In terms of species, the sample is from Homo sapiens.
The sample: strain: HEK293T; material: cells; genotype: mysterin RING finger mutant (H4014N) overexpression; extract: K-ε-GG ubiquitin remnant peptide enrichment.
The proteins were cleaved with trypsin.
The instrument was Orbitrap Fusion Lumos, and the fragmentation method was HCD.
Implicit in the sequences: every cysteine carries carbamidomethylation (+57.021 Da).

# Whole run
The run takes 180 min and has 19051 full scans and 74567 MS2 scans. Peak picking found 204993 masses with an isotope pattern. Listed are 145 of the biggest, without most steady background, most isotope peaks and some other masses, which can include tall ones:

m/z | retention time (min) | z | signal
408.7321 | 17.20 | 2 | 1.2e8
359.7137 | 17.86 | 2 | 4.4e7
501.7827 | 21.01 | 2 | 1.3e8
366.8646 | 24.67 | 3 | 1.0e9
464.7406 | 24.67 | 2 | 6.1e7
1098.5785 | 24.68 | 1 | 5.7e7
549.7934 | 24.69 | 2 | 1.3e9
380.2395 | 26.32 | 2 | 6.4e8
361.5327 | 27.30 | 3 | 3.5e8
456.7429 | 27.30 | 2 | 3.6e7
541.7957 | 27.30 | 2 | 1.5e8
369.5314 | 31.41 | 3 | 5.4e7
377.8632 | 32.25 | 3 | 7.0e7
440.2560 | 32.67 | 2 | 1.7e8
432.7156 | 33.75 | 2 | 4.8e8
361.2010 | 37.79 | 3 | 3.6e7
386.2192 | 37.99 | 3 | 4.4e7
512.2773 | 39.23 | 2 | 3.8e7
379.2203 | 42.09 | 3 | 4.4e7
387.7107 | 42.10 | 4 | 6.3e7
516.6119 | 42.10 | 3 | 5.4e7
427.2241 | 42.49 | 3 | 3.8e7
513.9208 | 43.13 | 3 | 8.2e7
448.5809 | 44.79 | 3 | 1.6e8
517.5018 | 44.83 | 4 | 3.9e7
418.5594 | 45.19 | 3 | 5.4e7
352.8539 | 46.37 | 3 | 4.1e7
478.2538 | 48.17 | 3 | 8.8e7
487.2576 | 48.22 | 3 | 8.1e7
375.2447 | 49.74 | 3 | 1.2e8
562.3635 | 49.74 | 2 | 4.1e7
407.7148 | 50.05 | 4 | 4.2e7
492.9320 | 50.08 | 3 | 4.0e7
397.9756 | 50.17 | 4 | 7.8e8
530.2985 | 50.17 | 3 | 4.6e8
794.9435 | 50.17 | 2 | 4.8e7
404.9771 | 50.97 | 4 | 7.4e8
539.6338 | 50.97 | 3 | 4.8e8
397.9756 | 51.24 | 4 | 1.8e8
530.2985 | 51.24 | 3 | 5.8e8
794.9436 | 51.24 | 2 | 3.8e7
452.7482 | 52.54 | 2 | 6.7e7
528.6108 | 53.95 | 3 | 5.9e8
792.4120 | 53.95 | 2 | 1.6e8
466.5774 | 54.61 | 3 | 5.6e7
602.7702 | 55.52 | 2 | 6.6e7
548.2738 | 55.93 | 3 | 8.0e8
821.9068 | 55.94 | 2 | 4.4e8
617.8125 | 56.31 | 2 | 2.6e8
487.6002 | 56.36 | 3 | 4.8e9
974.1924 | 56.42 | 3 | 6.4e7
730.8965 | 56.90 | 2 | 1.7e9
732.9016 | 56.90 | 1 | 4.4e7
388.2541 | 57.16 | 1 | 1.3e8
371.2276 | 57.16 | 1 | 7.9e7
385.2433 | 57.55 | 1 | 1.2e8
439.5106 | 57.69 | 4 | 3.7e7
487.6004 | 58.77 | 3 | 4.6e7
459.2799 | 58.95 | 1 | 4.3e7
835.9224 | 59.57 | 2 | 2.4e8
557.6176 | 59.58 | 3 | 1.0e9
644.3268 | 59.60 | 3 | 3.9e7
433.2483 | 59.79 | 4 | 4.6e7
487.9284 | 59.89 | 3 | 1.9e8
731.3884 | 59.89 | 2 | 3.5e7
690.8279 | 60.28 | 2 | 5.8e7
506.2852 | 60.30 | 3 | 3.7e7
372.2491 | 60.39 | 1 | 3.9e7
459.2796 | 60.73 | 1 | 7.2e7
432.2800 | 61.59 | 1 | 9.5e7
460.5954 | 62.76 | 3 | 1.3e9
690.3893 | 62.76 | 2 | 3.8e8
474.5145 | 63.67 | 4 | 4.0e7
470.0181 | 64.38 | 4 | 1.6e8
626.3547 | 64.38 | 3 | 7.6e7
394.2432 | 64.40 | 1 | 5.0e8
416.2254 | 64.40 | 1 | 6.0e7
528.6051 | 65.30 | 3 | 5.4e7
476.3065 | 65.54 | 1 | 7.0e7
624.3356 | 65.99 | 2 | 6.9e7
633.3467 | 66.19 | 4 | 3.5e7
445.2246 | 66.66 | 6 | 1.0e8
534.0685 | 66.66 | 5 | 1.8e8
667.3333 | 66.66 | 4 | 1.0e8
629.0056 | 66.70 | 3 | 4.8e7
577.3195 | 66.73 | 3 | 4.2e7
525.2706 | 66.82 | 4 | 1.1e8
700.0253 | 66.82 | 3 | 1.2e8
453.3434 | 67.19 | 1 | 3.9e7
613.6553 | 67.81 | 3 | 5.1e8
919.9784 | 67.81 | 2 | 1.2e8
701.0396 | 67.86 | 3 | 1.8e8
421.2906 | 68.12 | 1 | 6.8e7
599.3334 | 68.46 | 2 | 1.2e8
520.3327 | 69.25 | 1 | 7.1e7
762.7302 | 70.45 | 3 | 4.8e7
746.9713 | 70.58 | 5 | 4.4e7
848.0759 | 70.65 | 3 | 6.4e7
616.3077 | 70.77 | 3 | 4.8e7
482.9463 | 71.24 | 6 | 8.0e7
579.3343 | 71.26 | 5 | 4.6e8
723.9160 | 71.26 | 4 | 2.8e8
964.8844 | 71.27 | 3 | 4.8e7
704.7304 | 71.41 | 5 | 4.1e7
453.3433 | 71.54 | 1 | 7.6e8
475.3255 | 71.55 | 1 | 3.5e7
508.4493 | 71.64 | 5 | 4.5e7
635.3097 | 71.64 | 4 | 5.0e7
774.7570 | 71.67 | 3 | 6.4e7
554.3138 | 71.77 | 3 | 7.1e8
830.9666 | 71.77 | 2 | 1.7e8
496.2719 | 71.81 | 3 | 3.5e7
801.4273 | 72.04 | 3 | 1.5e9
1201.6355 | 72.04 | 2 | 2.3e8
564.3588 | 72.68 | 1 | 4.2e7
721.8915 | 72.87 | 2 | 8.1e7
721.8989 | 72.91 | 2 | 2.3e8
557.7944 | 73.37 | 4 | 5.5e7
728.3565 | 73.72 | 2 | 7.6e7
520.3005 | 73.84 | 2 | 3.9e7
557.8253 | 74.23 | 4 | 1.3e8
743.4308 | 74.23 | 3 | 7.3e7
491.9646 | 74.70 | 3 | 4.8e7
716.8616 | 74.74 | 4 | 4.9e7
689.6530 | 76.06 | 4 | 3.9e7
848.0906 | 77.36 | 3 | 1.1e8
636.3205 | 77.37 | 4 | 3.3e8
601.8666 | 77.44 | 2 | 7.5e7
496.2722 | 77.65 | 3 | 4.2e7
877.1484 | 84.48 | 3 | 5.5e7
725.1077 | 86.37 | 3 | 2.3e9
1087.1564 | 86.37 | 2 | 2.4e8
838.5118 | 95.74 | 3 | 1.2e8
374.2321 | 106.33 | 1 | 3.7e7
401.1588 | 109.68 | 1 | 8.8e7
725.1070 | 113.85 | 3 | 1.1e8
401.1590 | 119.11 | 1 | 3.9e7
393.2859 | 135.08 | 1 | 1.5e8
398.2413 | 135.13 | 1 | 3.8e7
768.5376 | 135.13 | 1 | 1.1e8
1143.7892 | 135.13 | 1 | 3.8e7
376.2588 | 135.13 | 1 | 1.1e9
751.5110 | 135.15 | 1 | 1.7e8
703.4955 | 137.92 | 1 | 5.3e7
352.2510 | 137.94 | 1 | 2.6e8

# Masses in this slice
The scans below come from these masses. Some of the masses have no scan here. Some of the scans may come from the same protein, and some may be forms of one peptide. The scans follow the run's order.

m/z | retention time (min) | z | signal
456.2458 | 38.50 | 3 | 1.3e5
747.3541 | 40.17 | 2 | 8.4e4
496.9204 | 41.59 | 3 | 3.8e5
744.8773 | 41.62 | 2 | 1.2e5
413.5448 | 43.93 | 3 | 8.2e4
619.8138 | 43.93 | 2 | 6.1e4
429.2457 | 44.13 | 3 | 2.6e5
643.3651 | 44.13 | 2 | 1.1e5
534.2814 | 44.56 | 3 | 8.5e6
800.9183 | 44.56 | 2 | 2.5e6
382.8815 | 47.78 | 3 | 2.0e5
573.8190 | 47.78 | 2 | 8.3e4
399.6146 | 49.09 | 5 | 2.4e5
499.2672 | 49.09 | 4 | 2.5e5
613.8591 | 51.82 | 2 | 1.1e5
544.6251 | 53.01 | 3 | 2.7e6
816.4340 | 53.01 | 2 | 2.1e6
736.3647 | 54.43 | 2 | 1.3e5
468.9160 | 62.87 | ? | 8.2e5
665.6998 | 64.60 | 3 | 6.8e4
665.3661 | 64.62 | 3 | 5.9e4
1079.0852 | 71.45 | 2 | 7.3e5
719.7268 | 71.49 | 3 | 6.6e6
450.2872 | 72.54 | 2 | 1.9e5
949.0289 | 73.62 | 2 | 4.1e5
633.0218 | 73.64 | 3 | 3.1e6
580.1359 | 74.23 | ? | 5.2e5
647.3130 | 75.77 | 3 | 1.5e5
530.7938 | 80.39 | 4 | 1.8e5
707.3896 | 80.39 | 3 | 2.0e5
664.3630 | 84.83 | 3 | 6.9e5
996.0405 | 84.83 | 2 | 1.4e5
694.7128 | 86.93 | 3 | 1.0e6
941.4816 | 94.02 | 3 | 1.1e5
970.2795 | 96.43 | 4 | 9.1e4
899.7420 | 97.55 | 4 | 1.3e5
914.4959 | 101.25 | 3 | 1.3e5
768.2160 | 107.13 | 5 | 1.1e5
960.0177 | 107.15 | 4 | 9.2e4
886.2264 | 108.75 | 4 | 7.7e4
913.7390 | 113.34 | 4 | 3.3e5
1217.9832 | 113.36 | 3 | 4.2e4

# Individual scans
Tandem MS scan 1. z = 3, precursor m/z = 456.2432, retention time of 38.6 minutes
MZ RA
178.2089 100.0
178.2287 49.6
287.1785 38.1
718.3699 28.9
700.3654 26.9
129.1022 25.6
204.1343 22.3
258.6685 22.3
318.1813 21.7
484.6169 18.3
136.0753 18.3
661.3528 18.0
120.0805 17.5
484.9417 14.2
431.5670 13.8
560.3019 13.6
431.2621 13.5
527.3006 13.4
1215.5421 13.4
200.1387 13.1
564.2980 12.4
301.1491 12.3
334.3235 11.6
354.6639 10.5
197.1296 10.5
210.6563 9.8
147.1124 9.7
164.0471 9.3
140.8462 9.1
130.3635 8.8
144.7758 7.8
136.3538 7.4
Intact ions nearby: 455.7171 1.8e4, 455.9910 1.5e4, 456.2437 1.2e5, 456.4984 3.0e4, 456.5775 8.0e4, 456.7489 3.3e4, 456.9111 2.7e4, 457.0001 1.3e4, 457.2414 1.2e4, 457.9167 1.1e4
Putative peptide: KK(gg)FMGTELNGK [0.55]; else K(gg)KFMGTELNGK [0.45]
The doubt is over which residue is modified.
Source protein: D-3-phosphoglycerate dehydrogenase (PHGDH, O43175)
Fragment ions, taking the likeliest candidate: imm. F at 120.08, y(1)-18 at 129.10, y(1) at 147.11, y(2) at 204.13, y(3)-17 at 301.15, y(3) at 318.18, y(4) at 431.26, y(5) at 560.30, y(6) at 661.35, y(7)-18 at 700.37, y(7) at 718.37

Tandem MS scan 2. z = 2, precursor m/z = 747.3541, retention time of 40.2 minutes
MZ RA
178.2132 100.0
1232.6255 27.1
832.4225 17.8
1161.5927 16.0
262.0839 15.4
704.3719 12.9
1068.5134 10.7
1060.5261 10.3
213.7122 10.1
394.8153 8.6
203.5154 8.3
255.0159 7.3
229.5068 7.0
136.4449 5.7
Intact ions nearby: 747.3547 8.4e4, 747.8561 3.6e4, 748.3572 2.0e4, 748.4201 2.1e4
Putative peptide: TCATDLQTK(gg)ADR [0.90]
Source protein: 3'(2'),5'-bisphosphate nucleotidase 1 (BPNT1, O95861)
Fragment ions: b(2) at 262.08, y(5) at 704.37, y(6) at 832.42, y(8) at 1060.53, y(9) at 1161.59, y(10) at 1232.63

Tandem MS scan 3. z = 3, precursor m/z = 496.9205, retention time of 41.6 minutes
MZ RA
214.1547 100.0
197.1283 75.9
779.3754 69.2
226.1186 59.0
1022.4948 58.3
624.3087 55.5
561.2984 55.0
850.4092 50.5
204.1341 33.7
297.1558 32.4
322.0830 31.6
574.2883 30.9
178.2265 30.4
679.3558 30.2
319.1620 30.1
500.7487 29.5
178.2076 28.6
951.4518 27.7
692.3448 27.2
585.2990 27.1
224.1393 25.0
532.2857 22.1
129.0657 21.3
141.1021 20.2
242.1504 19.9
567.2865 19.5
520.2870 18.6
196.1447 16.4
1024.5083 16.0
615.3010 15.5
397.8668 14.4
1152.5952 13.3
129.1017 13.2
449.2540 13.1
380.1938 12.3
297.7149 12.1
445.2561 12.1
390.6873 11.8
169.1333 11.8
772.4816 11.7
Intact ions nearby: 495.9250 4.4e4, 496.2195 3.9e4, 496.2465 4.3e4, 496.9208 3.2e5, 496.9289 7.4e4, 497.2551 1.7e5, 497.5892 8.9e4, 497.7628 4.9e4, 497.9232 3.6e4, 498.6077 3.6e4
Putative peptide: QIPQATASMK(gg)DGK [0.99]
Source protein: D-3-phosphoglycerate dehydrogenase (PHGDH, O43175)
Fragment ions: y(1)-18 at 129.10, y(2) at 204.13, a(2) at 214.15, b(2)-18 at 224.14, PQ internal at 226.12, b(2) at 242.15, PQA internal at 297.16, y(3) at 319.16, b(4)-18 at 449.25, b(5)-18 at 520.29, y(4) at 561.30, y(11)-18^2 at 615.30, y(11)^2 at 624.31, y(5) at 692.34, y(6) at 779.38, y(7) at 850.41, y(8) at 951.45, y(9) at 1022.49, b(10)-18 at 1152.60

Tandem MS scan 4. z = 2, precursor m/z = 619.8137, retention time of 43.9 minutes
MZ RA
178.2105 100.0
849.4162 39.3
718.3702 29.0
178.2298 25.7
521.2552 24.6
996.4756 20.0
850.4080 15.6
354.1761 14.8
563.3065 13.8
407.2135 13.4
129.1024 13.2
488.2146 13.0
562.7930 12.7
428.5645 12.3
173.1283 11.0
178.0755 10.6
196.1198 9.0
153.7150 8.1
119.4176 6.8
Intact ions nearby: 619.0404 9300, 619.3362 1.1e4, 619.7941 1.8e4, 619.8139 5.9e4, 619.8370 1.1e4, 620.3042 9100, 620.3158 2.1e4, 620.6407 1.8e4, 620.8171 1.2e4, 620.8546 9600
Putative peptide: K(gg)FMGTELNGK [0.90]
Source protein: D-3-phosphoglycerate dehydrogenase (PHGDH, O43175)
Fragment ions: y(1)-18 at 129.10, b(3) at 521.26, y(7) at 718.37, y(8) at 849.42, y(9) at 996.48

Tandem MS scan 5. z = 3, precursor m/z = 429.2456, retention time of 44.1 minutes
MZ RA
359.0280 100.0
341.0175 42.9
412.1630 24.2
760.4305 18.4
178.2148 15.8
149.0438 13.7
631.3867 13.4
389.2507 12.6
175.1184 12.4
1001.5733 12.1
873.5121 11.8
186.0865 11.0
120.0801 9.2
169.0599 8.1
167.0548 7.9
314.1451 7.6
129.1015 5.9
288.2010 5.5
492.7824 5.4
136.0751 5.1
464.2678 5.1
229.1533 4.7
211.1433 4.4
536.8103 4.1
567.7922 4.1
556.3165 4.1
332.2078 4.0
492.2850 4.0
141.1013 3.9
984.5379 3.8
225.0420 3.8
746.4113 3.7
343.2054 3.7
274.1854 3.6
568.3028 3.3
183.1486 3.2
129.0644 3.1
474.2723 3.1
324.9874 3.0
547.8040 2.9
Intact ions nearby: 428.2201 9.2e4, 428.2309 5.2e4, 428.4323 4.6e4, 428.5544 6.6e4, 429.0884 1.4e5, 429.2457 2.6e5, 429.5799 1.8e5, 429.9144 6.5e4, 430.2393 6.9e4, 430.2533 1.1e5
Putative peptide: VGQQLEK(gg)TLR [0.99]
Source protein: Sorting nexin-33 (SNX33, Q8WV41)
Fragment ions: a(2) at 129.10, y(1) at 175.12, y(2) at 288.20, GQQ internal at 314.15, y(3) at 389.25, y(7)-18^2 at 492.29, y(7)-17^2 at 492.78, y(4) at 631.39, y(5) at 760.43, y(6) at 873.51, y(7)-17 at 984.54, y(7) at 1001.57

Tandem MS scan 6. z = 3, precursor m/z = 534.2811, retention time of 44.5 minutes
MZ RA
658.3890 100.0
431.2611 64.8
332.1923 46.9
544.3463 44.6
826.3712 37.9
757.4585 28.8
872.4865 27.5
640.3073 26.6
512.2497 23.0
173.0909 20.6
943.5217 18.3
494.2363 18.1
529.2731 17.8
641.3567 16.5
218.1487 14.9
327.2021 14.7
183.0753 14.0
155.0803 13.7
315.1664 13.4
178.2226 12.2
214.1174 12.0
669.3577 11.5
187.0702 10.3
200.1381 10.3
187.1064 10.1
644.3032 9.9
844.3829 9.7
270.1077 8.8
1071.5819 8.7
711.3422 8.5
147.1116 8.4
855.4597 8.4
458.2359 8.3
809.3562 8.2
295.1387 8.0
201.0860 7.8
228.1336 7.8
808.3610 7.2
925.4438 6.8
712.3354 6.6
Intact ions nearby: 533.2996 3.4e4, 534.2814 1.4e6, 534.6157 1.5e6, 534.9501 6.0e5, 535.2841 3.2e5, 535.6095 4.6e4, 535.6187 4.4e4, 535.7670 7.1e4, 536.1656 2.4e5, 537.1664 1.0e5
Putative peptide: EASK(gg)QADVNLVNAK [0.99]
Source protein: D-3-phosphoglycerate dehydrogenase (PHGDH, O43175)
Fragment ions: y(1) at 147.11, a(2) at 173.09, b(2)-18 at 183.08, AD internal at 187.07, y(2)-18 at 200.14, b(2) at 201.09, VN internal at 214.12, y(2) at 218.15, NL internal at 228.13, b(3)-18 at 270.11, y(3)-17 at 315.17, VNL internal at 327.20, y(3) at 332.19, y(4) at 431.26, SK(gg)Q internal at 458.24, b(4)-18 at 512.25, ASK(gg)Q internal at 529.27, y(5) at 544.35, b(5)-18 at 640.31, y(6)-17 at 641.36, y(6) at 658.39, b(6)-18 at 711.34, b(6)-17 at 712.34, y(7) at 757.46, b(7)-18 at 826.37, b(7) at 844.38, y(8)-17 at 855.46, y(8) at 872.49, b(8)-18 at 925.44, y(9) at 943.52, y(10) at 1071.58

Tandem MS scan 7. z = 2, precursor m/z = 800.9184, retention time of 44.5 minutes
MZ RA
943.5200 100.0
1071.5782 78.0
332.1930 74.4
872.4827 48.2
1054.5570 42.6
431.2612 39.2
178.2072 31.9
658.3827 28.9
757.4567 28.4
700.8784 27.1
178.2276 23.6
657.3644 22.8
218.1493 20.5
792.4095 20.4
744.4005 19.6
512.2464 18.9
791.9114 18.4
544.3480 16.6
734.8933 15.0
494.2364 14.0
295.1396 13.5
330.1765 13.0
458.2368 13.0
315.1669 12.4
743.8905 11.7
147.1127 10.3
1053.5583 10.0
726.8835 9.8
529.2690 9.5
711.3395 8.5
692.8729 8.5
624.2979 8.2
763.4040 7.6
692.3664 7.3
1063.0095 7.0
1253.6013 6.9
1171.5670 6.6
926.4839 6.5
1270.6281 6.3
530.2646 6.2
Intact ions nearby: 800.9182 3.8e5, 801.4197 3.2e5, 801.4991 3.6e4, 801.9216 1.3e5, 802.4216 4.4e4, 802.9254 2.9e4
The same neutral mass as scan 6, in a different charge state and at about the same time. Shared peaks include scan 6's y(3), y(4), y(5), y(6), y(7), y(8), y(9) and y(10).
Putative peptide: EASK(gg)QADVNLVNAK [0.99]
Source protein: D-3-phosphoglycerate dehydrogenase (PHGDH, O43175)
Fragment ions: y(1) at 147.11, y(2) at 218.15, y(3)-17 at 315.17, SK(gg) internal at 330.18, y(3) at 332.19, y(4) at 431.26, SK(gg)Q internal at 458.24, b(4)-18 at 512.25, ASK(gg)Q internal at 529.27, y(5) at 544.35, y(11)^2 at 657.36, y(6) at 658.38, y(12)-17^2 at 692.37, y(12)-17^2 iso1 at 692.87, y(12)^2 at 700.88, b(6)-18 at 711.34, y(7) at 757.46, p-18^2 at 791.91, p-17^2 at 792.41, y(8) at 872.48, y(9) at 943.52, y(10)-17 at 1054.56, y(10) at 1071.58

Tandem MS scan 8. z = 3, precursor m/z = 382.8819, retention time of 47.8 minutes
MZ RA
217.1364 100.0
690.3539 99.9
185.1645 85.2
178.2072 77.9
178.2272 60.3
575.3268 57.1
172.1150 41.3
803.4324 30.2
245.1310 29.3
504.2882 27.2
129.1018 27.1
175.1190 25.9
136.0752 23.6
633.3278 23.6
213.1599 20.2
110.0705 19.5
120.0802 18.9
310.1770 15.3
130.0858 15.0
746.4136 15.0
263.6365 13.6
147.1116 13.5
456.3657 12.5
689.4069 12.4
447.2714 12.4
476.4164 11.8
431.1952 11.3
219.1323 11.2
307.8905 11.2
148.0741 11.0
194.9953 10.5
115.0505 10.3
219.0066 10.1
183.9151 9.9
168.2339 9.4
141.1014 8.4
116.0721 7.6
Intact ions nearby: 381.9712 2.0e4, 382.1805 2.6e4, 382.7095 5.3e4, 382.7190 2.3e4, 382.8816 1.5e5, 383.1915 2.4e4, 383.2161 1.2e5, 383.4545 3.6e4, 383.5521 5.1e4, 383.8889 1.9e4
Putative peptide: MLVIDASK(gg)R [0.99]
Source protein: Mitogen-activated protein kinase 8 (MAPK8, P45983)
Fragment ions: y(1) at 175.12, a(2) at 217.14, b(2) at 245.13, y(3) at 504.29, y(4) at 575.33, y(5) at 690.35, y(6) at 803.43

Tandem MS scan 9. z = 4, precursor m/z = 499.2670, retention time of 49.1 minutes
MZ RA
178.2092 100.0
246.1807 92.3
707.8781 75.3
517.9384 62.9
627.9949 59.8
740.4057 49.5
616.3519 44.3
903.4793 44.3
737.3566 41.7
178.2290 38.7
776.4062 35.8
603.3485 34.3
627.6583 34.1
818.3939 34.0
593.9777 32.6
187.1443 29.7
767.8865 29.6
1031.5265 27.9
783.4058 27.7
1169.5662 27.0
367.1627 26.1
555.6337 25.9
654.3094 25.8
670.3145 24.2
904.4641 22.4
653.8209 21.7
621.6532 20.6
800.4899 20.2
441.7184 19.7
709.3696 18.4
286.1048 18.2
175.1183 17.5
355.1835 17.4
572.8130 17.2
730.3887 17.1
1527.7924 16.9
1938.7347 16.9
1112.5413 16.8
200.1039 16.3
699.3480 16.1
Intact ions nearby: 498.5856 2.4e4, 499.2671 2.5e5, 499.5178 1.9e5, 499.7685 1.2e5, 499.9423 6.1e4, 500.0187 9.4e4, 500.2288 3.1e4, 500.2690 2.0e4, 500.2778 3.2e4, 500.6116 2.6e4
Putative peptide: LTDIHGNVLQYHK(gg)DVK [0.98]
Source protein: 3'(2'),5'-bisphosphate nucleotidase 1 (BPNT1, O95861)
Fragment ions: a(2) at 187.14, y(2) at 246.18, y(12)^3 at 517.94, y(13)^3 at 555.63, y(8)^2 at 572.81, y(14)^3 at 593.98, y(4) at 603.35, y(15)^3 at 627.66, y(15)^3 iso1 at 627.99, y(11)^2 at 707.88, y(5) at 740.41, y(12)-17^2 at 767.89, y(12)^2 at 776.41, y(6) at 903.48, y(7) at 1031.53

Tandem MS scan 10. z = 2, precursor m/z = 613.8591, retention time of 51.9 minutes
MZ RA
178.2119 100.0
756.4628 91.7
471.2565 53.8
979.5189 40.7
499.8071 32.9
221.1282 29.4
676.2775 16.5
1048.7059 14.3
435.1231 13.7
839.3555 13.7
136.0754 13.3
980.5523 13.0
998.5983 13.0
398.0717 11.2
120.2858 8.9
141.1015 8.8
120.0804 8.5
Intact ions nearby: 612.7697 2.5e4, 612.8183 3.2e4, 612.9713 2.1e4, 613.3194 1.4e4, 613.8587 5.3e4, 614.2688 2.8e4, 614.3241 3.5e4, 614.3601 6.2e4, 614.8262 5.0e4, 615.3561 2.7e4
Putative peptide: DLK(gg)PSNIVVK [0.60]; else another sequence or form [0.40]
Source protein: Mitogen-activated protein kinase 8 (MAPK8, P45983) (or a close relative), if the peptide is right
Fragment ions: b(3) at 471.26, y(8)^2 at 499.81, y(7) at 756.46, y(8) at 998.60

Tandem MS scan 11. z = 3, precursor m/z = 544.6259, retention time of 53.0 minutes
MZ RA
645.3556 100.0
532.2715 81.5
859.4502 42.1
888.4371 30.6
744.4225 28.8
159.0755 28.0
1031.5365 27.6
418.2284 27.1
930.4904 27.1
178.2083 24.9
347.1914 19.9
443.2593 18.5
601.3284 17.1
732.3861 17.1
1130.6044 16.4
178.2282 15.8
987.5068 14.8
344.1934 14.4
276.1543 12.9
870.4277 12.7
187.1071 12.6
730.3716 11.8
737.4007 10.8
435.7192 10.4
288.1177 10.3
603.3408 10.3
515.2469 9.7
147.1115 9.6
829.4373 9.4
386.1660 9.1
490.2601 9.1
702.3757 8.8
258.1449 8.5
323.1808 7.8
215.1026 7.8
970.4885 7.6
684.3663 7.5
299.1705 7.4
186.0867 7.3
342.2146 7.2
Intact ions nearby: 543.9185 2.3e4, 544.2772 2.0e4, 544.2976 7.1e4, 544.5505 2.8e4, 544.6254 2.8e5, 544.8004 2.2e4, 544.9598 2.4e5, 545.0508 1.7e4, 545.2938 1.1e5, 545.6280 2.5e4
Putative peptide: SATK(gg)VTADVINAAEK [0.99]
Source protein: D-3-phosphoglycerate dehydrogenase (PHGDH, O43175)
Fragment ions: y(1) at 147.11, b(2) at 159.08, NA internal at 186.09, DV-28 internal at 187.11, DV internal at 215.10, y(2)-18 at 258.14, y(2) at 276.15, TAD internal at 288.12, INA internal at 299.17, y(6)^2 at 323.18, K(gg)V internal at 342.21, TK(gg) internal at 344.19, y(3) at 347.19, NAAE internal at 386.17, y(4) at 418.23, b(8)-18^2 at 435.72, TK(gg)V internal at 443.26, y(5)-17 at 515.25, y(5) at 532.27, b(5) at 601.33, y(6) at 645.36, b(6)-18 at 684.37, b(6) at 702.38, y(13)^2 at 737.40, y(7) at 744.42, y(8) at 859.45, b(8)-18 at 870.43, b(8) at 888.44, y(9) at 930.49, b(9)-17 at 970.49, b(9) at 987.51, y(10) at 1031.54, y(11) at 1130.60

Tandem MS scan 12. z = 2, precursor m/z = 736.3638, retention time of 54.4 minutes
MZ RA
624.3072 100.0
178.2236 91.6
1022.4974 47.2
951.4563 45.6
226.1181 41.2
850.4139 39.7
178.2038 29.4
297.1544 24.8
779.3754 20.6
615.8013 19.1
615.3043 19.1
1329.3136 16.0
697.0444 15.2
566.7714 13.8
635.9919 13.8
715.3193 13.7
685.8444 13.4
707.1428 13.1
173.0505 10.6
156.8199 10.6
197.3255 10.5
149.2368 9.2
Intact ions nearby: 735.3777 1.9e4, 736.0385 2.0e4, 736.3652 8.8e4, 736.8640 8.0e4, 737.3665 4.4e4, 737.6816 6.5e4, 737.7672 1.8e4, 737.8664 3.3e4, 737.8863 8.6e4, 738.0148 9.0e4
Compared with scan 3, the neutral mass is about 17.03 Da lighter. Shared peaks include that scan's y(6), y(7), y(8), y(9) and y(11)^2.
Putative peptide: (pyro)-QIPQATASMKDGK(gg) [0.50]; else (pyro)-QIPQATASMK(gg)DGK [0.40]
The doubt is over which residue is modified.
Source protein: D-3-phosphoglycerate dehydrogenase (PHGDH, O43175)
Fragment ions, taking the likeliest candidate: PQ internal at 226.12, PQA internal at 297.15, y(10)-18^2 at 566.77, y(11)-18^2 at 615.30, y(11)-17^2 at 615.80, y(11)^2 at 624.31, y(6) at 779.38, y(7) at 850.41, y(8) at 951.46, y(9) at 1022.50

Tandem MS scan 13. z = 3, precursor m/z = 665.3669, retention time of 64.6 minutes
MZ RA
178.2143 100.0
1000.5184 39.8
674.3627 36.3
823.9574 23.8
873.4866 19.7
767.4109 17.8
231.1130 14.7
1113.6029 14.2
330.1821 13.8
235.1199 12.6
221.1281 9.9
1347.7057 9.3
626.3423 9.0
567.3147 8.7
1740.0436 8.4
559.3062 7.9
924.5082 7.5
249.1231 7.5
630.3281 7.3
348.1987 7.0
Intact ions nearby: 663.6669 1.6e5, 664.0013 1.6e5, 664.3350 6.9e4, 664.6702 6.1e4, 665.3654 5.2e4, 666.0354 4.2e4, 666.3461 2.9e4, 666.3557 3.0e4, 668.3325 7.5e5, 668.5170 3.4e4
Putative peptide: FTVISVPHLPEK(gg)QATGR [0.90]
Source protein: Sorting nexin-33 (SNX33, Q8WV41)
Fragment ions: a(2) at 221.13, b(2)-18 at 231.11, PH internal at 235.12, b(2) at 249.12, b(3)-18 at 330.18, b(3) at 348.20, y(11)^2 at 674.36, y(13)^2 at 767.41, y(14)^2 at 823.96, y(15)^2 at 873.49, y(8) at 1000.52, y(9) at 1113.60, y(11) at 1347.71

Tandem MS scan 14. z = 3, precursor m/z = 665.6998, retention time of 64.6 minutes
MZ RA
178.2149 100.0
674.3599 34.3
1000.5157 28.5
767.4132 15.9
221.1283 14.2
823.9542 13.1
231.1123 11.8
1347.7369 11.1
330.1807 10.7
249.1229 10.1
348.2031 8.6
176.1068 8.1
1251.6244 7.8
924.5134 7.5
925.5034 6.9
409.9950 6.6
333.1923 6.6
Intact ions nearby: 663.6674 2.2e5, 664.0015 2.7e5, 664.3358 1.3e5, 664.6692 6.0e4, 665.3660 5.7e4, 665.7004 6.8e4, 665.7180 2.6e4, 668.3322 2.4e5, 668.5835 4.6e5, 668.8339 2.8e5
Putative peptide: FTVISVPHLPEK(gg)QATGR selected as M+1 [0.90]
Source protein: Sorting nexin-33 (SNX33, Q8WV41)
Fragment ions: a(2) at 221.13, b(2)-18 at 231.11, b(2) at 249.12, b(3)-18 at 330.18, y(3) at 333.19, PHL internal at 348.20, y(11)^2 at 674.36, y(13)^2 at 767.41, y(14)^2 at 823.95, y(8) at 1000.52, y(11) at 1347.74

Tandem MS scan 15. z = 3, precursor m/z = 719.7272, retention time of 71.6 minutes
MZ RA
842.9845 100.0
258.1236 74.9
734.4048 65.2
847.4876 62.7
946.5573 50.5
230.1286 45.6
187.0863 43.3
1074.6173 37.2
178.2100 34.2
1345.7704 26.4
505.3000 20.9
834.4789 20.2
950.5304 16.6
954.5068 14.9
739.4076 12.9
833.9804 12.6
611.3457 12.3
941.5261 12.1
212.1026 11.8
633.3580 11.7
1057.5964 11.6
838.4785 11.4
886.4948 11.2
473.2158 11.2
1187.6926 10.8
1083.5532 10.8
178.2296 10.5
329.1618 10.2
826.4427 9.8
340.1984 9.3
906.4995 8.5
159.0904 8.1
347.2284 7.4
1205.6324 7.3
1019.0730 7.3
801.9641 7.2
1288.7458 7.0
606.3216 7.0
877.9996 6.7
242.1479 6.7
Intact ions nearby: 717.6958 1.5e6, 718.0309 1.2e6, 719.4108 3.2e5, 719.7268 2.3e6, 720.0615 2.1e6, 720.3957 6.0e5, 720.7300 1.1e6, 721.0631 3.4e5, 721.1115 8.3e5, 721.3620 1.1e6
Putative peptide: AWAGSPK(gg)GTIQVITQGTSLK [0.99]
Source protein: D-3-phosphoglycerate dehydrogenase (PHGDH, O43175)
Fragment ions: imm. W at 159.09, a(2) at 230.13, IQ internal at 242.15, b(2) at 258.12, b(3) at 329.16, PK(gg) internal at 340.20, y(3) at 347.23, b(5) at 473.22, y(5) at 505.30, y(6) at 633.36, y(7) at 734.40, PK(gg)GTIQ internal at 739.41, y(15)-18^2 at 833.98, y(15)-17^2 at 834.48, y(15)^2 at 842.98, y(8) at 847.49, y(16)^2 at 886.49, y(17)-17^2 at 906.50, y(18)-18^2 at 941.53, y(9) at 946.56, y(18)^2 at 950.53, y(10)-17 at 1057.60, y(10) at 1074.62, b(10) at 1083.55, y(11) at 1187.69, y(12) at 1288.75, y(13) at 1345.77

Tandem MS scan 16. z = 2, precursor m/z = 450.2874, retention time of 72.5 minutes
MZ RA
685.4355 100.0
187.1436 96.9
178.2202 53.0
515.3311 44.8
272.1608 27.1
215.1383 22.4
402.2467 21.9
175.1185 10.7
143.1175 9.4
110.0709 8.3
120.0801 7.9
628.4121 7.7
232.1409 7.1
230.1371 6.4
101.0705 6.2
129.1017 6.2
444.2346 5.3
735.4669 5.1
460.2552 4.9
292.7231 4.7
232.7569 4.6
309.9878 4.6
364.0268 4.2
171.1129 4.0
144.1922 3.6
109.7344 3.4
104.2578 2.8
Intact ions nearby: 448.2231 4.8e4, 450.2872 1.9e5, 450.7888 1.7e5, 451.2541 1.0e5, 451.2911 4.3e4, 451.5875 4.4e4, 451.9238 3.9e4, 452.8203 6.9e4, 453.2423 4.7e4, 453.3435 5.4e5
Putative peptide: TLGILGLGR [0.50]; else TLGIIGLGR [0.50]
Mass alone cannot separate the I and L versions.
Source protein: D-3-phosphoglycerate dehydrogenase (PHGDH, O43175) (or a close relative)
Fragment ions, taking the likeliest candidate: LG-28 internal at 143.12, LG internal at 171.11, y(1) at 175.12, a(2) at 187.14, b(2) at 215.14, y(2) at 232.14, b(3) at 272.16, y(4) at 402.25, y(5) at 515.33, y(6) at 628.41, y(7) at 685.44

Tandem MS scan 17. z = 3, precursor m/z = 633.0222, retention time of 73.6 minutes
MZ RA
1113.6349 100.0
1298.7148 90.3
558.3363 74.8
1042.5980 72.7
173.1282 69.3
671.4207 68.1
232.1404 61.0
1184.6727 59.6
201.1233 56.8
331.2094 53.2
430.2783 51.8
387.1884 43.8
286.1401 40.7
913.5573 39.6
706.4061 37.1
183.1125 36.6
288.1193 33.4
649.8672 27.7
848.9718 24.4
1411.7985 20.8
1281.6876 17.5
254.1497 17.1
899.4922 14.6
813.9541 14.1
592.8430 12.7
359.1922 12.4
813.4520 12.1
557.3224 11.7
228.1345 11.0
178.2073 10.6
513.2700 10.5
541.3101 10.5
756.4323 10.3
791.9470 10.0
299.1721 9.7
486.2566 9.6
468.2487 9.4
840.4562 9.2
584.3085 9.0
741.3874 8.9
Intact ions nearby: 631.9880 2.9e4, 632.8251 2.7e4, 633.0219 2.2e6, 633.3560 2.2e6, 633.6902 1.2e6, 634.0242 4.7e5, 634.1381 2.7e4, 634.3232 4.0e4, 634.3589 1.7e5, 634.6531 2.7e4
Putative peptide: VTADVINAAEK(gg)LQVVGR [0.99]
Source protein: D-3-phosphoglycerate dehydrogenase (PHGDH, O43175)
Fragment ions: a(2) at 173.13, b(2)-18 at 183.11, b(2) at 201.12, IN internal at 228.13, y(2) at 232.14, b(3)-18 at 254.15, ADV internal at 286.14, TAD internal at 288.12, INA internal at 299.17, y(3) at 331.21, a(4) at 359.19, b(4) at 387.19, y(4) at 430.28, b(5)-18 at 468.25, b(5) at 486.26, y(5)-17 at 541.31, y(9)^2 at 557.32, y(5) at 558.34, y(10)^2 at 592.84, y(11)^2 at 649.87, y(6) at 671.42, y(12)^2 at 706.41, y(14)^2 at 813.45, y(14)^2 iso1 at 813.95, y(15)-17^2 at 840.46, y(15)^2 at 848.97, y(16)^2 at 899.49, y(7) at 913.56, y(8) at 1042.60, y(9) at 1113.63, y(10) at 1184.67, y(11)-17 at 1281.69, y(11) at 1298.71, y(12) at 1411.80

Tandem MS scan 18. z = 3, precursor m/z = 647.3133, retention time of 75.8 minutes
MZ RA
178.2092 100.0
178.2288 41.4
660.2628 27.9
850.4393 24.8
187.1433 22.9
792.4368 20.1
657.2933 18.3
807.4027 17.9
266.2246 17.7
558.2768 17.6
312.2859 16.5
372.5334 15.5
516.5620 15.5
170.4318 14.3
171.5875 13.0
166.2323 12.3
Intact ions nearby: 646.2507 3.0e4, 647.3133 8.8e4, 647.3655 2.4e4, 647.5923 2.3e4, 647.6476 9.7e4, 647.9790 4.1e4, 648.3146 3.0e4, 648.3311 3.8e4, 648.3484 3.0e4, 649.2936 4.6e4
Putative peptide: CGEEIAVQFVDM(ox)VK(gg)GK [0.50]; else CGEEIAVQFVDM(ox)VKGK(gg) [0.10]; else another sequence or form [0.40]
The doubt is over which residue is modified.
Source protein: D-3-phosphoglycerate dehydrogenase (PHGDH, O43175), if the peptide is right
Fragment ions, taking the likeliest candidate: b(6) at 660.26, y(6) at 807.40

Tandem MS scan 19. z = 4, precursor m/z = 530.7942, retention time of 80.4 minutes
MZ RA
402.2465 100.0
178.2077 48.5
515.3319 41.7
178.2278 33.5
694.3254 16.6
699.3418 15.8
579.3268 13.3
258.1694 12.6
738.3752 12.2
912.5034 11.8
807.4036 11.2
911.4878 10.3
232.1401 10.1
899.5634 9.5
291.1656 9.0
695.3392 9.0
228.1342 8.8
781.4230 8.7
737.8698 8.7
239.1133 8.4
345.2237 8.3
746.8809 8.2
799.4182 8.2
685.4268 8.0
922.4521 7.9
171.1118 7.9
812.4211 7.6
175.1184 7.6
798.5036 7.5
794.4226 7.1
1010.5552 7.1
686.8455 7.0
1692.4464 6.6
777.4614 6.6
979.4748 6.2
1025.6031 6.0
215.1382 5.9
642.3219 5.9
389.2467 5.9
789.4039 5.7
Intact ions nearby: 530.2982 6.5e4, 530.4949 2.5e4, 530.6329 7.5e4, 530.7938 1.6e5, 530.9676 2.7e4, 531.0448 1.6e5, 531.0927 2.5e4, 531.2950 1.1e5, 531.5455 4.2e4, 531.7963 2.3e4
Putative peptide: KFMGTELN(deam)GK(gg)TLGILGLGR [0.90]
Source protein: D-3-phosphoglycerate dehydrogenase (PHGDH, O43175)
Fragment ions: LG internal at 171.11, y(1) at 175.12, TL internal at 215.14, GLG internal at 228.13, y(2) at 232.14, y(5)^2 at 258.17, y(3) at 345.22, y(4) at 402.25, y(5) at 515.33, y(7) at 685.43, b(6) at 694.33, b(13)-18^2 at 737.87, b(13)-17^2 at 738.38, b(13)^2 at 746.88, b(7)-18 at 789.40, b(14)-18^2 at 794.42, b(7) at 807.40, y(9) at 899.56, b(8) at 922.45, b(9) at 979.47

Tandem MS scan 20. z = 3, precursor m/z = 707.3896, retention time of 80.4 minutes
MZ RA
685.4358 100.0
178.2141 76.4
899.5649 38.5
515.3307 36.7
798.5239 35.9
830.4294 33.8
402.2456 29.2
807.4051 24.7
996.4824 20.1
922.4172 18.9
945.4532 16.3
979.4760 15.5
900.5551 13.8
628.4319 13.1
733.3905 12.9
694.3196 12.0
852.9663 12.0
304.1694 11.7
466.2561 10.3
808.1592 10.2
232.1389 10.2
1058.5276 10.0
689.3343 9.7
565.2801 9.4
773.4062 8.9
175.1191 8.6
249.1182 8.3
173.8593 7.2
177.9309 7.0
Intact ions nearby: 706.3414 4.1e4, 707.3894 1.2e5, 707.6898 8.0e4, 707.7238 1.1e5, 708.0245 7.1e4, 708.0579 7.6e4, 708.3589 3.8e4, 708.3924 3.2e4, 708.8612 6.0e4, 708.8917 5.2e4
The same neutral mass as scan 19, at another charge and at about the same time. The peaks in common include that scan's b(6), b(7), y(1), y(2), y(4), y(5), y(7) and y(9).
Putative peptide: KFMGTELN(deam)GK(gg)TLGILGLGR [0.90]
Source protein: D-3-phosphoglycerate dehydrogenase (PHGDH, O43175)
Fragment ions: y(1) at 175.12, y(2) at 232.14, y(4) at 402.25, y(5) at 515.33, b(5) at 565.28, y(7) at 685.44, b(6) at 694.32, y(8) at 798.52, b(7) at 807.41, y(9) at 899.56

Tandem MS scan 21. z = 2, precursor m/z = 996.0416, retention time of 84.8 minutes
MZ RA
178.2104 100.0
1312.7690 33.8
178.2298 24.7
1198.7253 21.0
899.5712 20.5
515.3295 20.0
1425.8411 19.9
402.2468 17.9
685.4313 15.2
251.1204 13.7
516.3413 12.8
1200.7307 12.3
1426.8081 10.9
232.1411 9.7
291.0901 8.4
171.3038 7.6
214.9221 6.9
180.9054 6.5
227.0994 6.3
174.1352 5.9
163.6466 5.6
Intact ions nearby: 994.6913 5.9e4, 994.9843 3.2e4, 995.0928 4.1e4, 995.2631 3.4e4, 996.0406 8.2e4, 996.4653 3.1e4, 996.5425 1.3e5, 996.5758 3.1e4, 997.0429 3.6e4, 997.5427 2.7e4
Relative to scan 20, the neutral mass is about 129.08 Da lighter. Shared peaks include scan 20's y(2), y(4), y(5), y(7) and y(9).
Putative peptide: FMGTELNGK(gg)TLGILGLGR [0.90]
Source protein: D-3-phosphoglycerate dehydrogenase (PHGDH, O43175)
Fragment ions: y(2) at 232.14, a(2) at 251.12, y(4) at 402.25, y(5) at 515.33, y(7) at 685.43, y(9) at 899.57, y(11) at 1198.73, y(12) at 1312.77, y(13) at 1425.84

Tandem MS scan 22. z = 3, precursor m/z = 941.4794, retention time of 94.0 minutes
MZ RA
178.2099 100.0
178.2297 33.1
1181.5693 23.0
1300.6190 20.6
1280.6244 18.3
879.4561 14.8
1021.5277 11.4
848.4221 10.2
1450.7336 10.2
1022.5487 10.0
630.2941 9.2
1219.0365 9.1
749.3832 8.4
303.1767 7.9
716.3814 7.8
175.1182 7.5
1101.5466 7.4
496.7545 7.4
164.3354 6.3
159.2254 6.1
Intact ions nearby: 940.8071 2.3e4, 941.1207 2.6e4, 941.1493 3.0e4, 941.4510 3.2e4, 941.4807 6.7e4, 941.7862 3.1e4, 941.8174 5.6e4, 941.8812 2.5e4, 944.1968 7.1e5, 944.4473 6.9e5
Putative peptide: YQNLK(gg)PIGSGAQGIVCAAYDAILER selected as M+1 [0.55]; else YQN(deam)LK(gg)PIGSGAQGIVCAAYDAILER [0.20]; else YQ(deam)NLK(gg)PIGSGAQGIVCAAYDAILER [0.05]; else another sequence or form [0.20]
The 1 Da shift has two readings: isotope or deamidation.
Source protein: Mitogen-activated protein kinase 8 (MAPK8, P45983)
Fragment ions, taking the likeliest candidate: y(1) at 175.12, y(6) at 716.38, y(7) at 879.46, y(9) at 1021.53, y(10) at 1181.57, y(11) at 1280.62, y(13) at 1450.73

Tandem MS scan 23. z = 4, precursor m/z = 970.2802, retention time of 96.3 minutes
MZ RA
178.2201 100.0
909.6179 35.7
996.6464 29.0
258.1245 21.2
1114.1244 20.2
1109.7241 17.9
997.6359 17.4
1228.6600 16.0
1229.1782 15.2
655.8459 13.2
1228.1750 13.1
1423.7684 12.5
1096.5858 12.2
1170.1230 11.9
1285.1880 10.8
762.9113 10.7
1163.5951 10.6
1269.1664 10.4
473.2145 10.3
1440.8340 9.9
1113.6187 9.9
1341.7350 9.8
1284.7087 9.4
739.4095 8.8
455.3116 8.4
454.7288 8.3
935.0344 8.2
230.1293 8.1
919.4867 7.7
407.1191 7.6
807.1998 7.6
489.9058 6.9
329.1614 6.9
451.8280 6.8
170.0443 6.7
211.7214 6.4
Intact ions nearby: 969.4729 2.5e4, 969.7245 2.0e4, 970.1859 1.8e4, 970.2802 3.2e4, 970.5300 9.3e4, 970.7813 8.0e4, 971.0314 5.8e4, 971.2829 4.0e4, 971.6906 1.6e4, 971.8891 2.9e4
Putative peptide: AWAGSPK(gg)GTIQVITQGTSLK(gg)NAGNCLSPAVIVGLLK [0.30]; else another sequence or form [0.70]
Source protein: D-3-phosphoglycerate dehydrogenase (PHGDH, O43175), if the peptide is right
Fragment ions: a(2) at 230.13, b(2) at 258.12, b(3) at 329.16, y(9)^2 at 455.31, b(5) at 473.21, b(12)^2 at 655.85, PK(gg)GTIQ internal at 739.41, b(14)^2 at 762.91, y(9) at 909.62, y(10) at 996.65, y(11) at 1109.72, y(21)^2 at 1113.62, y(21)^2 iso1 at 1114.12, y(23)^2 at 1228.18, y(24)^2 at 1284.71, b(13) at 1423.77, y(14) at 1440.83

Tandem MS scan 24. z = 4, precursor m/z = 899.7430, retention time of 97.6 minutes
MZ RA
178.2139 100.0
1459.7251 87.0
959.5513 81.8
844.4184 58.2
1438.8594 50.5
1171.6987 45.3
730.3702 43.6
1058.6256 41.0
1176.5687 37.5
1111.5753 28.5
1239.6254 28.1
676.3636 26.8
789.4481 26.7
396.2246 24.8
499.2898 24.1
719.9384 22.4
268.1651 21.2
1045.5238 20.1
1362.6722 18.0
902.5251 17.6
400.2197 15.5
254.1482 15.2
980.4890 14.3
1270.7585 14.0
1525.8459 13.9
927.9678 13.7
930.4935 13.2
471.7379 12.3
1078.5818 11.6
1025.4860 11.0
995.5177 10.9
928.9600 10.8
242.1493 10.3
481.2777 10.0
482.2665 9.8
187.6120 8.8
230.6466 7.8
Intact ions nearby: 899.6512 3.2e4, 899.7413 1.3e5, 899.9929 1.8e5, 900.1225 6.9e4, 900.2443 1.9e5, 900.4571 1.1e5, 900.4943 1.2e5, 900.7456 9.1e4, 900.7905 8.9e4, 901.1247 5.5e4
Putative peptide: GTIQVITQGTSLK(gg)NAGNCLSPAVIVGLLK(gg)EASK [0.30]; else another sequence or form [0.70]
Source protein: D-3-phosphoglycerate dehydrogenase (PHGDH, O43175), if the peptide is right
Fragment ions: IQ internal at 242.15, b(3)-18 at 254.15, PAV internal at 268.17, b(4) at 400.22, b(5)-18 at 481.28, b(5)-17 at 482.27, b(5) at 499.29, y(5) at 676.36, y(13)^2 at 719.94, y(6) at 789.45, y(7) at 902.53, y(8) at 959.55, y(27)^3 at 995.52, y(9) at 1058.63, y(10) at 1171.70, y(11) at 1270.76, y(13) at 1438.86

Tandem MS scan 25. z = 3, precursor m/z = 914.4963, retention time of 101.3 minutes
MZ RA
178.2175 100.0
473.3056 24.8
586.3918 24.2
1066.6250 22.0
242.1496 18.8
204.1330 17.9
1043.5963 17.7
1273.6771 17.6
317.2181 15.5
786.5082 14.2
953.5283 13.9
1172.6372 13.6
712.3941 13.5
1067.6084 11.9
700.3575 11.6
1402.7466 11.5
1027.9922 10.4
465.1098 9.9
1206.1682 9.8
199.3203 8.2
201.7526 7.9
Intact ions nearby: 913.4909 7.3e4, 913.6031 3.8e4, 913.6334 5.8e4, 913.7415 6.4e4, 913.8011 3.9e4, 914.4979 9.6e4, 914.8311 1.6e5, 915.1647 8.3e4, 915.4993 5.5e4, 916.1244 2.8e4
Putative peptide: LQLK(gg)DQLLCLETEQESILGVIGK [0.99]
Source protein: Centrosomal protein of 128 kDa (CEP128, Q6ZU80)
Fragment ions: y(2) at 204.13, b(2) at 242.15, y(3) at 317.22, y(5) at 473.31, y(6) at 586.39, b(5) at 712.39, y(8) at 786.51, b(7) at 953.53, y(10) at 1043.60, b(8) at 1066.63, y(11) at 1172.64, y(12) at 1273.68, y(13) at 1402.75

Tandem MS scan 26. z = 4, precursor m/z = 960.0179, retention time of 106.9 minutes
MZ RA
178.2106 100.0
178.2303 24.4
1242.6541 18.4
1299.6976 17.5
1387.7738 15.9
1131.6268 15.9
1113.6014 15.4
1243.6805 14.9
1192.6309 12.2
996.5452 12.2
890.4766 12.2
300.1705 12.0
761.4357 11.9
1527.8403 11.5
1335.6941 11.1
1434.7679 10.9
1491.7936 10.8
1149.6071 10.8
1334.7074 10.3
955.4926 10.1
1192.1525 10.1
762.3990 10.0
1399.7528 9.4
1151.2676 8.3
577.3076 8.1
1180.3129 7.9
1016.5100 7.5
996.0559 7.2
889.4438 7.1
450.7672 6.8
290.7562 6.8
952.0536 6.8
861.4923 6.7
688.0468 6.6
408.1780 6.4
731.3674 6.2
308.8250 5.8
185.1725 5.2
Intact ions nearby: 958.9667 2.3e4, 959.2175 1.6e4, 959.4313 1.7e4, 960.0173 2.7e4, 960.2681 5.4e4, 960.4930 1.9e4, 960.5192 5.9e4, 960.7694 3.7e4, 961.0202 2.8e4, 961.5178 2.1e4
Putative peptide: GK(gg)SLTGVVNAQALTSAFSPHTKPWIGLAEALGTLMR [0.90]
Source protein: D-3-phosphoglycerate dehydrogenase (PHGDH, O43175)
Fragment ions: b(2) at 300.17, y(5) at 577.31, y(7) at 761.44, b(15)-18^2 at 762.40, y(8) at 890.48, y(18)^2 at 996.06, y(11)-18 at 1113.60, y(11) at 1131.63, y(22)^2 at 1192.15, y(23)^2 at 1242.65, y(25)^2 at 1334.71, y(14) at 1527.84

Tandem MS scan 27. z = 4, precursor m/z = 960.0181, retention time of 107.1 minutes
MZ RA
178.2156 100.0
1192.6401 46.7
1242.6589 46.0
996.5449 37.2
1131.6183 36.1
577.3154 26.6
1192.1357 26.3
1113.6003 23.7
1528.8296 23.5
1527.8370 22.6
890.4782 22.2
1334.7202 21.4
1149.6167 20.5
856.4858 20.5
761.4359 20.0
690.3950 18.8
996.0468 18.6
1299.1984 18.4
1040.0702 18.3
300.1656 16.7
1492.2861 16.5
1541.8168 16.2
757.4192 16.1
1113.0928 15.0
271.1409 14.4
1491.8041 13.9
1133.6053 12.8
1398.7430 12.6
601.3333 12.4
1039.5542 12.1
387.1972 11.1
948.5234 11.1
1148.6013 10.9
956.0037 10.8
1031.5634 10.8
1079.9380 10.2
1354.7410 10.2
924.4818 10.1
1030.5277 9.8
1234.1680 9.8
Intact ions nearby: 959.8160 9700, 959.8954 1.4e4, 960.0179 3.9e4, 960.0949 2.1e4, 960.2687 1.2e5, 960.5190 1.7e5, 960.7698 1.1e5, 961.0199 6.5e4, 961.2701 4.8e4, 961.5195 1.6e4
The same precursor as scan 26 and at about the same time. The peaks in common include scan 26's y(7), y(8), y(11), y(14), y(18)^2, y(22)^2, y(23)^2 and y(25)^2.
Putative peptide: GK(gg)SLTGVVNAQALTSAFSPHTKPWIGLAEALGTLMR [0.99]
Source protein: D-3-phosphoglycerate dehydrogenase (PHGDH, O43175)
Fragment ions: AQA internal at 271.14, b(2) at 300.17, b(3) at 387.20, y(5) at 577.32, b(5) at 601.33, y(6) at 690.40, b(7) at 757.42, y(7) at 761.44, b(8) at 856.49, y(8) at 890.48, y(18)^2 at 996.05, y(18)^2 iso1 at 996.54, y(19)^2 at 1039.55, y(20)^2 at 1113.09, y(11)-18 at 1113.60, y(11) at 1131.62, y(21)^2 at 1148.60, y(22)^2 at 1192.14, y(22)^2 iso1 at 1192.64, y(23)^2 at 1242.66, y(24)^2 at 1299.20, y(25)^2 at 1334.72, y(26)^2 at 1398.74, y(14) at 1527.84, y(14) iso1 at 1528.83, b(15) at 1541.82

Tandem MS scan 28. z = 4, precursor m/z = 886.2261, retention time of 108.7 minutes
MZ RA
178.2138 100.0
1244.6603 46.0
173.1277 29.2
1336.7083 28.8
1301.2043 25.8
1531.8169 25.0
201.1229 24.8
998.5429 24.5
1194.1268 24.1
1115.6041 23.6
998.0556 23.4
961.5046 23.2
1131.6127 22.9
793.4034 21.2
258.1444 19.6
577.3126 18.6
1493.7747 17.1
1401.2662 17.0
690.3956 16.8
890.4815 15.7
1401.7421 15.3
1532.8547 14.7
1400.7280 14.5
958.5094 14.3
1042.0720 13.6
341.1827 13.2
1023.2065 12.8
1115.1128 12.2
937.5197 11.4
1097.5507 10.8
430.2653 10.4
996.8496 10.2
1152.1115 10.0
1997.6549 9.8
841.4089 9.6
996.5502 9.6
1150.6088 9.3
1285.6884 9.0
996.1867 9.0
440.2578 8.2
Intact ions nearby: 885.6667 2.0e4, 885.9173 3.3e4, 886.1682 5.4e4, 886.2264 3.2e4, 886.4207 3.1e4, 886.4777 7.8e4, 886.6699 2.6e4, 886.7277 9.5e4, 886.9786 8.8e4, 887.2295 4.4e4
Putative peptide: SLTGVVNAQALTSAFSPHTKPW(kyn)IGLAEALGTLMR [0.35]; else another sequence or form [0.65]
Source protein: D-3-phosphoglycerate dehydrogenase (PHGDH, O43175), if the peptide is right
Fragment ions: a(2) at 173.13, b(2) at 201.12, TGV internal at 258.14, b(4)-18 at 341.18, b(5)-18 at 440.26, y(5) at 577.31, y(6) at 690.40, y(8) at 890.48, y(9) at 961.50, y(18)^2 at 998.06, y(20)^2 at 1115.11, y(11) at 1131.61, y(21)^2 at 1150.61, y(22)^2 at 1194.13, y(23)^2 at 1244.66, y(24)^2 at 1301.20, y(25)^2 at 1336.71, y(26)^2 at 1400.73, y(14) at 1531.82

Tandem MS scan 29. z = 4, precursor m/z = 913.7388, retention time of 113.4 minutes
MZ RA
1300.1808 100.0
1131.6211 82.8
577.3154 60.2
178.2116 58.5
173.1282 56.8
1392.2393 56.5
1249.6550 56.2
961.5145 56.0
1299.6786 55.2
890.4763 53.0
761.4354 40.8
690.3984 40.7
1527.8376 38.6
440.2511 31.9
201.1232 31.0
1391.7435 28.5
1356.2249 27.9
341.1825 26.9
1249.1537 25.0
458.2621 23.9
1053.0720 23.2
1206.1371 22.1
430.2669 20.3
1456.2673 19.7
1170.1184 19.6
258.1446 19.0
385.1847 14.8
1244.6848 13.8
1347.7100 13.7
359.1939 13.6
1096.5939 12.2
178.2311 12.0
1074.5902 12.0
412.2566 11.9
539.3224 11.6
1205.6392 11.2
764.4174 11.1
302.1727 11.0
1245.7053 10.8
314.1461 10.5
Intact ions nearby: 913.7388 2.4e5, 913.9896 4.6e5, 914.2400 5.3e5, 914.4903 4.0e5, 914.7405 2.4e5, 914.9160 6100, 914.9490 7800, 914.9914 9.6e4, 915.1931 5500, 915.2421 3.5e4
Relative to scan 26, this peptide measures about 185.12 Da lighter. Recurring here: scan 26's y(5), y(7), y(8), y(11) and y(14).
Putative peptide: SLTGVVNAQALTSAFSPHTK(gg)PWIGLAEALGTLMR [0.99]
Source protein: D-3-phosphoglycerate dehydrogenase (PHGDH, O43175)
Fragment ions: a(2) at 173.13, b(2) at 201.12, TGV internal at 258.14, b(3) at 302.17, NAQ internal at 314.15, b(4)-18 at 341.18, b(4) at 359.19, NAQA internal at 385.18, a(5) at 430.27, b(5)-18 at 440.25, b(5) at 458.26, b(6)-18 at 539.32, y(5) at 577.32, y(6) at 690.40, y(7) at 761.44, y(14)^2 at 764.42, y(8) at 890.48, y(9) at 961.51, y(18)^2 at 1053.07, y(10) at 1074.59, y(19)^2 at 1096.59, y(11) at 1131.62, y(20)^2 at 1170.12, y(21)^2 at 1205.64, y(21)^2 iso1 at 1206.14, y(22)^2 at 1249.15, y(22)^2 iso1 at 1249.66, y(23)^2 at 1299.68, y(23)^2 iso1 at 1300.18, y(24)-17^2 at 1347.71, y(24)^2 at 1356.22, y(25)^2 at 1391.74, y(25)^2 iso1 at 1392.24, y(14) at 1527.84

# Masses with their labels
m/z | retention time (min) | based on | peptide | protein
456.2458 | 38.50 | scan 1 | KK(gg)FMGTELNGK (site uncertain) | PHGDH
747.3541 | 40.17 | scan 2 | TCATDLQTK(gg)ADR | BPNT1
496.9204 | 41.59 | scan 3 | QIPQATASMK(gg)DGK | PHGDH
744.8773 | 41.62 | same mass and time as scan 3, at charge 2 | QIPQATASMK(gg)DGK | PHGDH
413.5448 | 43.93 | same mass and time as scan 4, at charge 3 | K(gg)FMGTELNGK | PHGDH
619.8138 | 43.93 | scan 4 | K(gg)FMGTELNGK | PHGDH
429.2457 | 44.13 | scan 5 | VGQQLEK(gg)TLR | SNX33
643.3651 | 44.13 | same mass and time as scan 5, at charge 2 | VGQQLEK(gg)TLR | SNX33
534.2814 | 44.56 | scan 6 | EASK(gg)QADVNLVNAK | PHGDH
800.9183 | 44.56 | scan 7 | EASK(gg)QADVNLVNAK | PHGDH
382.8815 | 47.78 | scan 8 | MLVIDASK(gg)R | MAPK8
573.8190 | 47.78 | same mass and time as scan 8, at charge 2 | MLVIDASK(gg)R | MAPK8
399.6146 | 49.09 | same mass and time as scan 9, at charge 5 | LTDIHGNVLQYHK(gg)DVK | BPNT1
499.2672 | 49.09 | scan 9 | LTDIHGNVLQYHK(gg)DVK | BPNT1
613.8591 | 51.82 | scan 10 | DLK(gg)PSNIVVK (uncertain) | MAPK8 (or a close relative), if the peptide is right
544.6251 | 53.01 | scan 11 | SATK(gg)VTADVINAAEK | PHGDH
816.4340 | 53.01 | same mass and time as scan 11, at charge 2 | SATK(gg)VTADVINAAEK | PHGDH
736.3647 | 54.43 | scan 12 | (pyro)-QIPQATASMKDGK(gg) (site uncertain) | PHGDH
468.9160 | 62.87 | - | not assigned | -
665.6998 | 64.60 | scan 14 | FTVISVPHLPEK(gg)QATGR selected as M+1 | SNX33
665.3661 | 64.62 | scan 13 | FTVISVPHLPEK(gg)QATGR | SNX33
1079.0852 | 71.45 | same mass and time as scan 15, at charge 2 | AWAGSPK(gg)GTIQVITQGTSLK | PHGDH
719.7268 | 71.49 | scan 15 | AWAGSPK(gg)GTIQVITQGTSLK | PHGDH
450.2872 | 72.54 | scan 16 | TLGILGLGR (I or L uncertain) | PHGDH (or a close relative)
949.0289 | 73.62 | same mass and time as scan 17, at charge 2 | VTADVINAAEK(gg)LQVVGR | PHGDH
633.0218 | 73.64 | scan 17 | VTADVINAAEK(gg)LQVVGR | PHGDH
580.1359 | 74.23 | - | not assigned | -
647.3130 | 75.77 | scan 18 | CGEEIAVQFVDM(ox)VK(gg)GK (only a guess) | PHGDH, if the peptide is right
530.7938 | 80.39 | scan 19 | KFMGTELN(deam)GK(gg)TLGILGLGR | PHGDH
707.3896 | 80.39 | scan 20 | KFMGTELN(deam)GK(gg)TLGILGLGR | PHGDH
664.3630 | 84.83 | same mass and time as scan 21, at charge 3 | FMGTELNGK(gg)TLGILGLGR | PHGDH
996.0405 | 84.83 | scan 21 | FMGTELNGK(gg)TLGILGLGR | PHGDH
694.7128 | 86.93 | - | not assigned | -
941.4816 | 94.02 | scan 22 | YQNLK(gg)PIGSGAQGIVCAAYDAILER selected as M+1 (uncertain) | MAPK8
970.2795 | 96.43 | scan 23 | AWAGSPK(gg)GTIQVITQGTSLK(gg)NAGNCLSPAVIVGLLK (only a guess) | PHGDH, if the peptide is right
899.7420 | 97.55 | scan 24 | GTIQVITQGTSLK(gg)NAGNCLSPAVIVGLLK(gg)EASK (only a guess) | PHGDH, if the peptide is right
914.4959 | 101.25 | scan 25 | LQLK(gg)DQLLCLETEQESILGVIGK | CEP128
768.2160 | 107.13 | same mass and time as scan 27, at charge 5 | GK(gg)SLTGVVNAQALTSAFSPHTKPWIGLAEALGTLMR | PHGDH
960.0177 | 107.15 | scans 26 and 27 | GK(gg)SLTGVVNAQALTSAFSPHTKPWIGLAEALGTLMR | PHGDH
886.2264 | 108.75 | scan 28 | SLTGVVNAQALTSAFSPHTKPW(kyn)IGLAEALGTLMR (only a guess) | PHGDH, if the peptide is right
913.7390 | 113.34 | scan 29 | SLTGVVNAQALTSAFSPHTK(gg)PWIGLAEALGTLMR | PHGDH
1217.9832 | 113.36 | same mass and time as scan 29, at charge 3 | SLTGVVNAQALTSAFSPHTK(gg)PWIGLAEALGTLMR | PHGDH

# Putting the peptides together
- Scans 1, 3, 4, 6, 7, 11, 12, 15, 16, 17, 19, 20, 21, 26, 27 and 29: 12 peptides of D-3-phosphoglycerate dehydrogenase (PHGDH, O43175). These scans cover residues 55-75, 120-132, 136-155, 309-364 and 381-394 of its 533 residues. 1 of the peptides could also come from a close relative. Scans 18, 23, 24 and 28 may belong here too.
- Scans 2 and 9: 2 peptides of 3'(2'),5'-bisphosphate nucleotidase 1 (BPNT1, O95861). These scans cover residues 41-52 and 262-277 of its 308 residues.
- Scans 5, 13 and 14: 2 peptides of Sorting nexin-33 (SNX33, Q8WV41). These scans cover residues 281-297 and 560-569 of its 574 residues.
- Scans 8 and 22: 2 peptides of Mitogen-activated protein kinase 8 (MAPK8, P45983). These scans cover residues 26-50 and 301-309 of its 427 residues. Scan 10 may belong here too.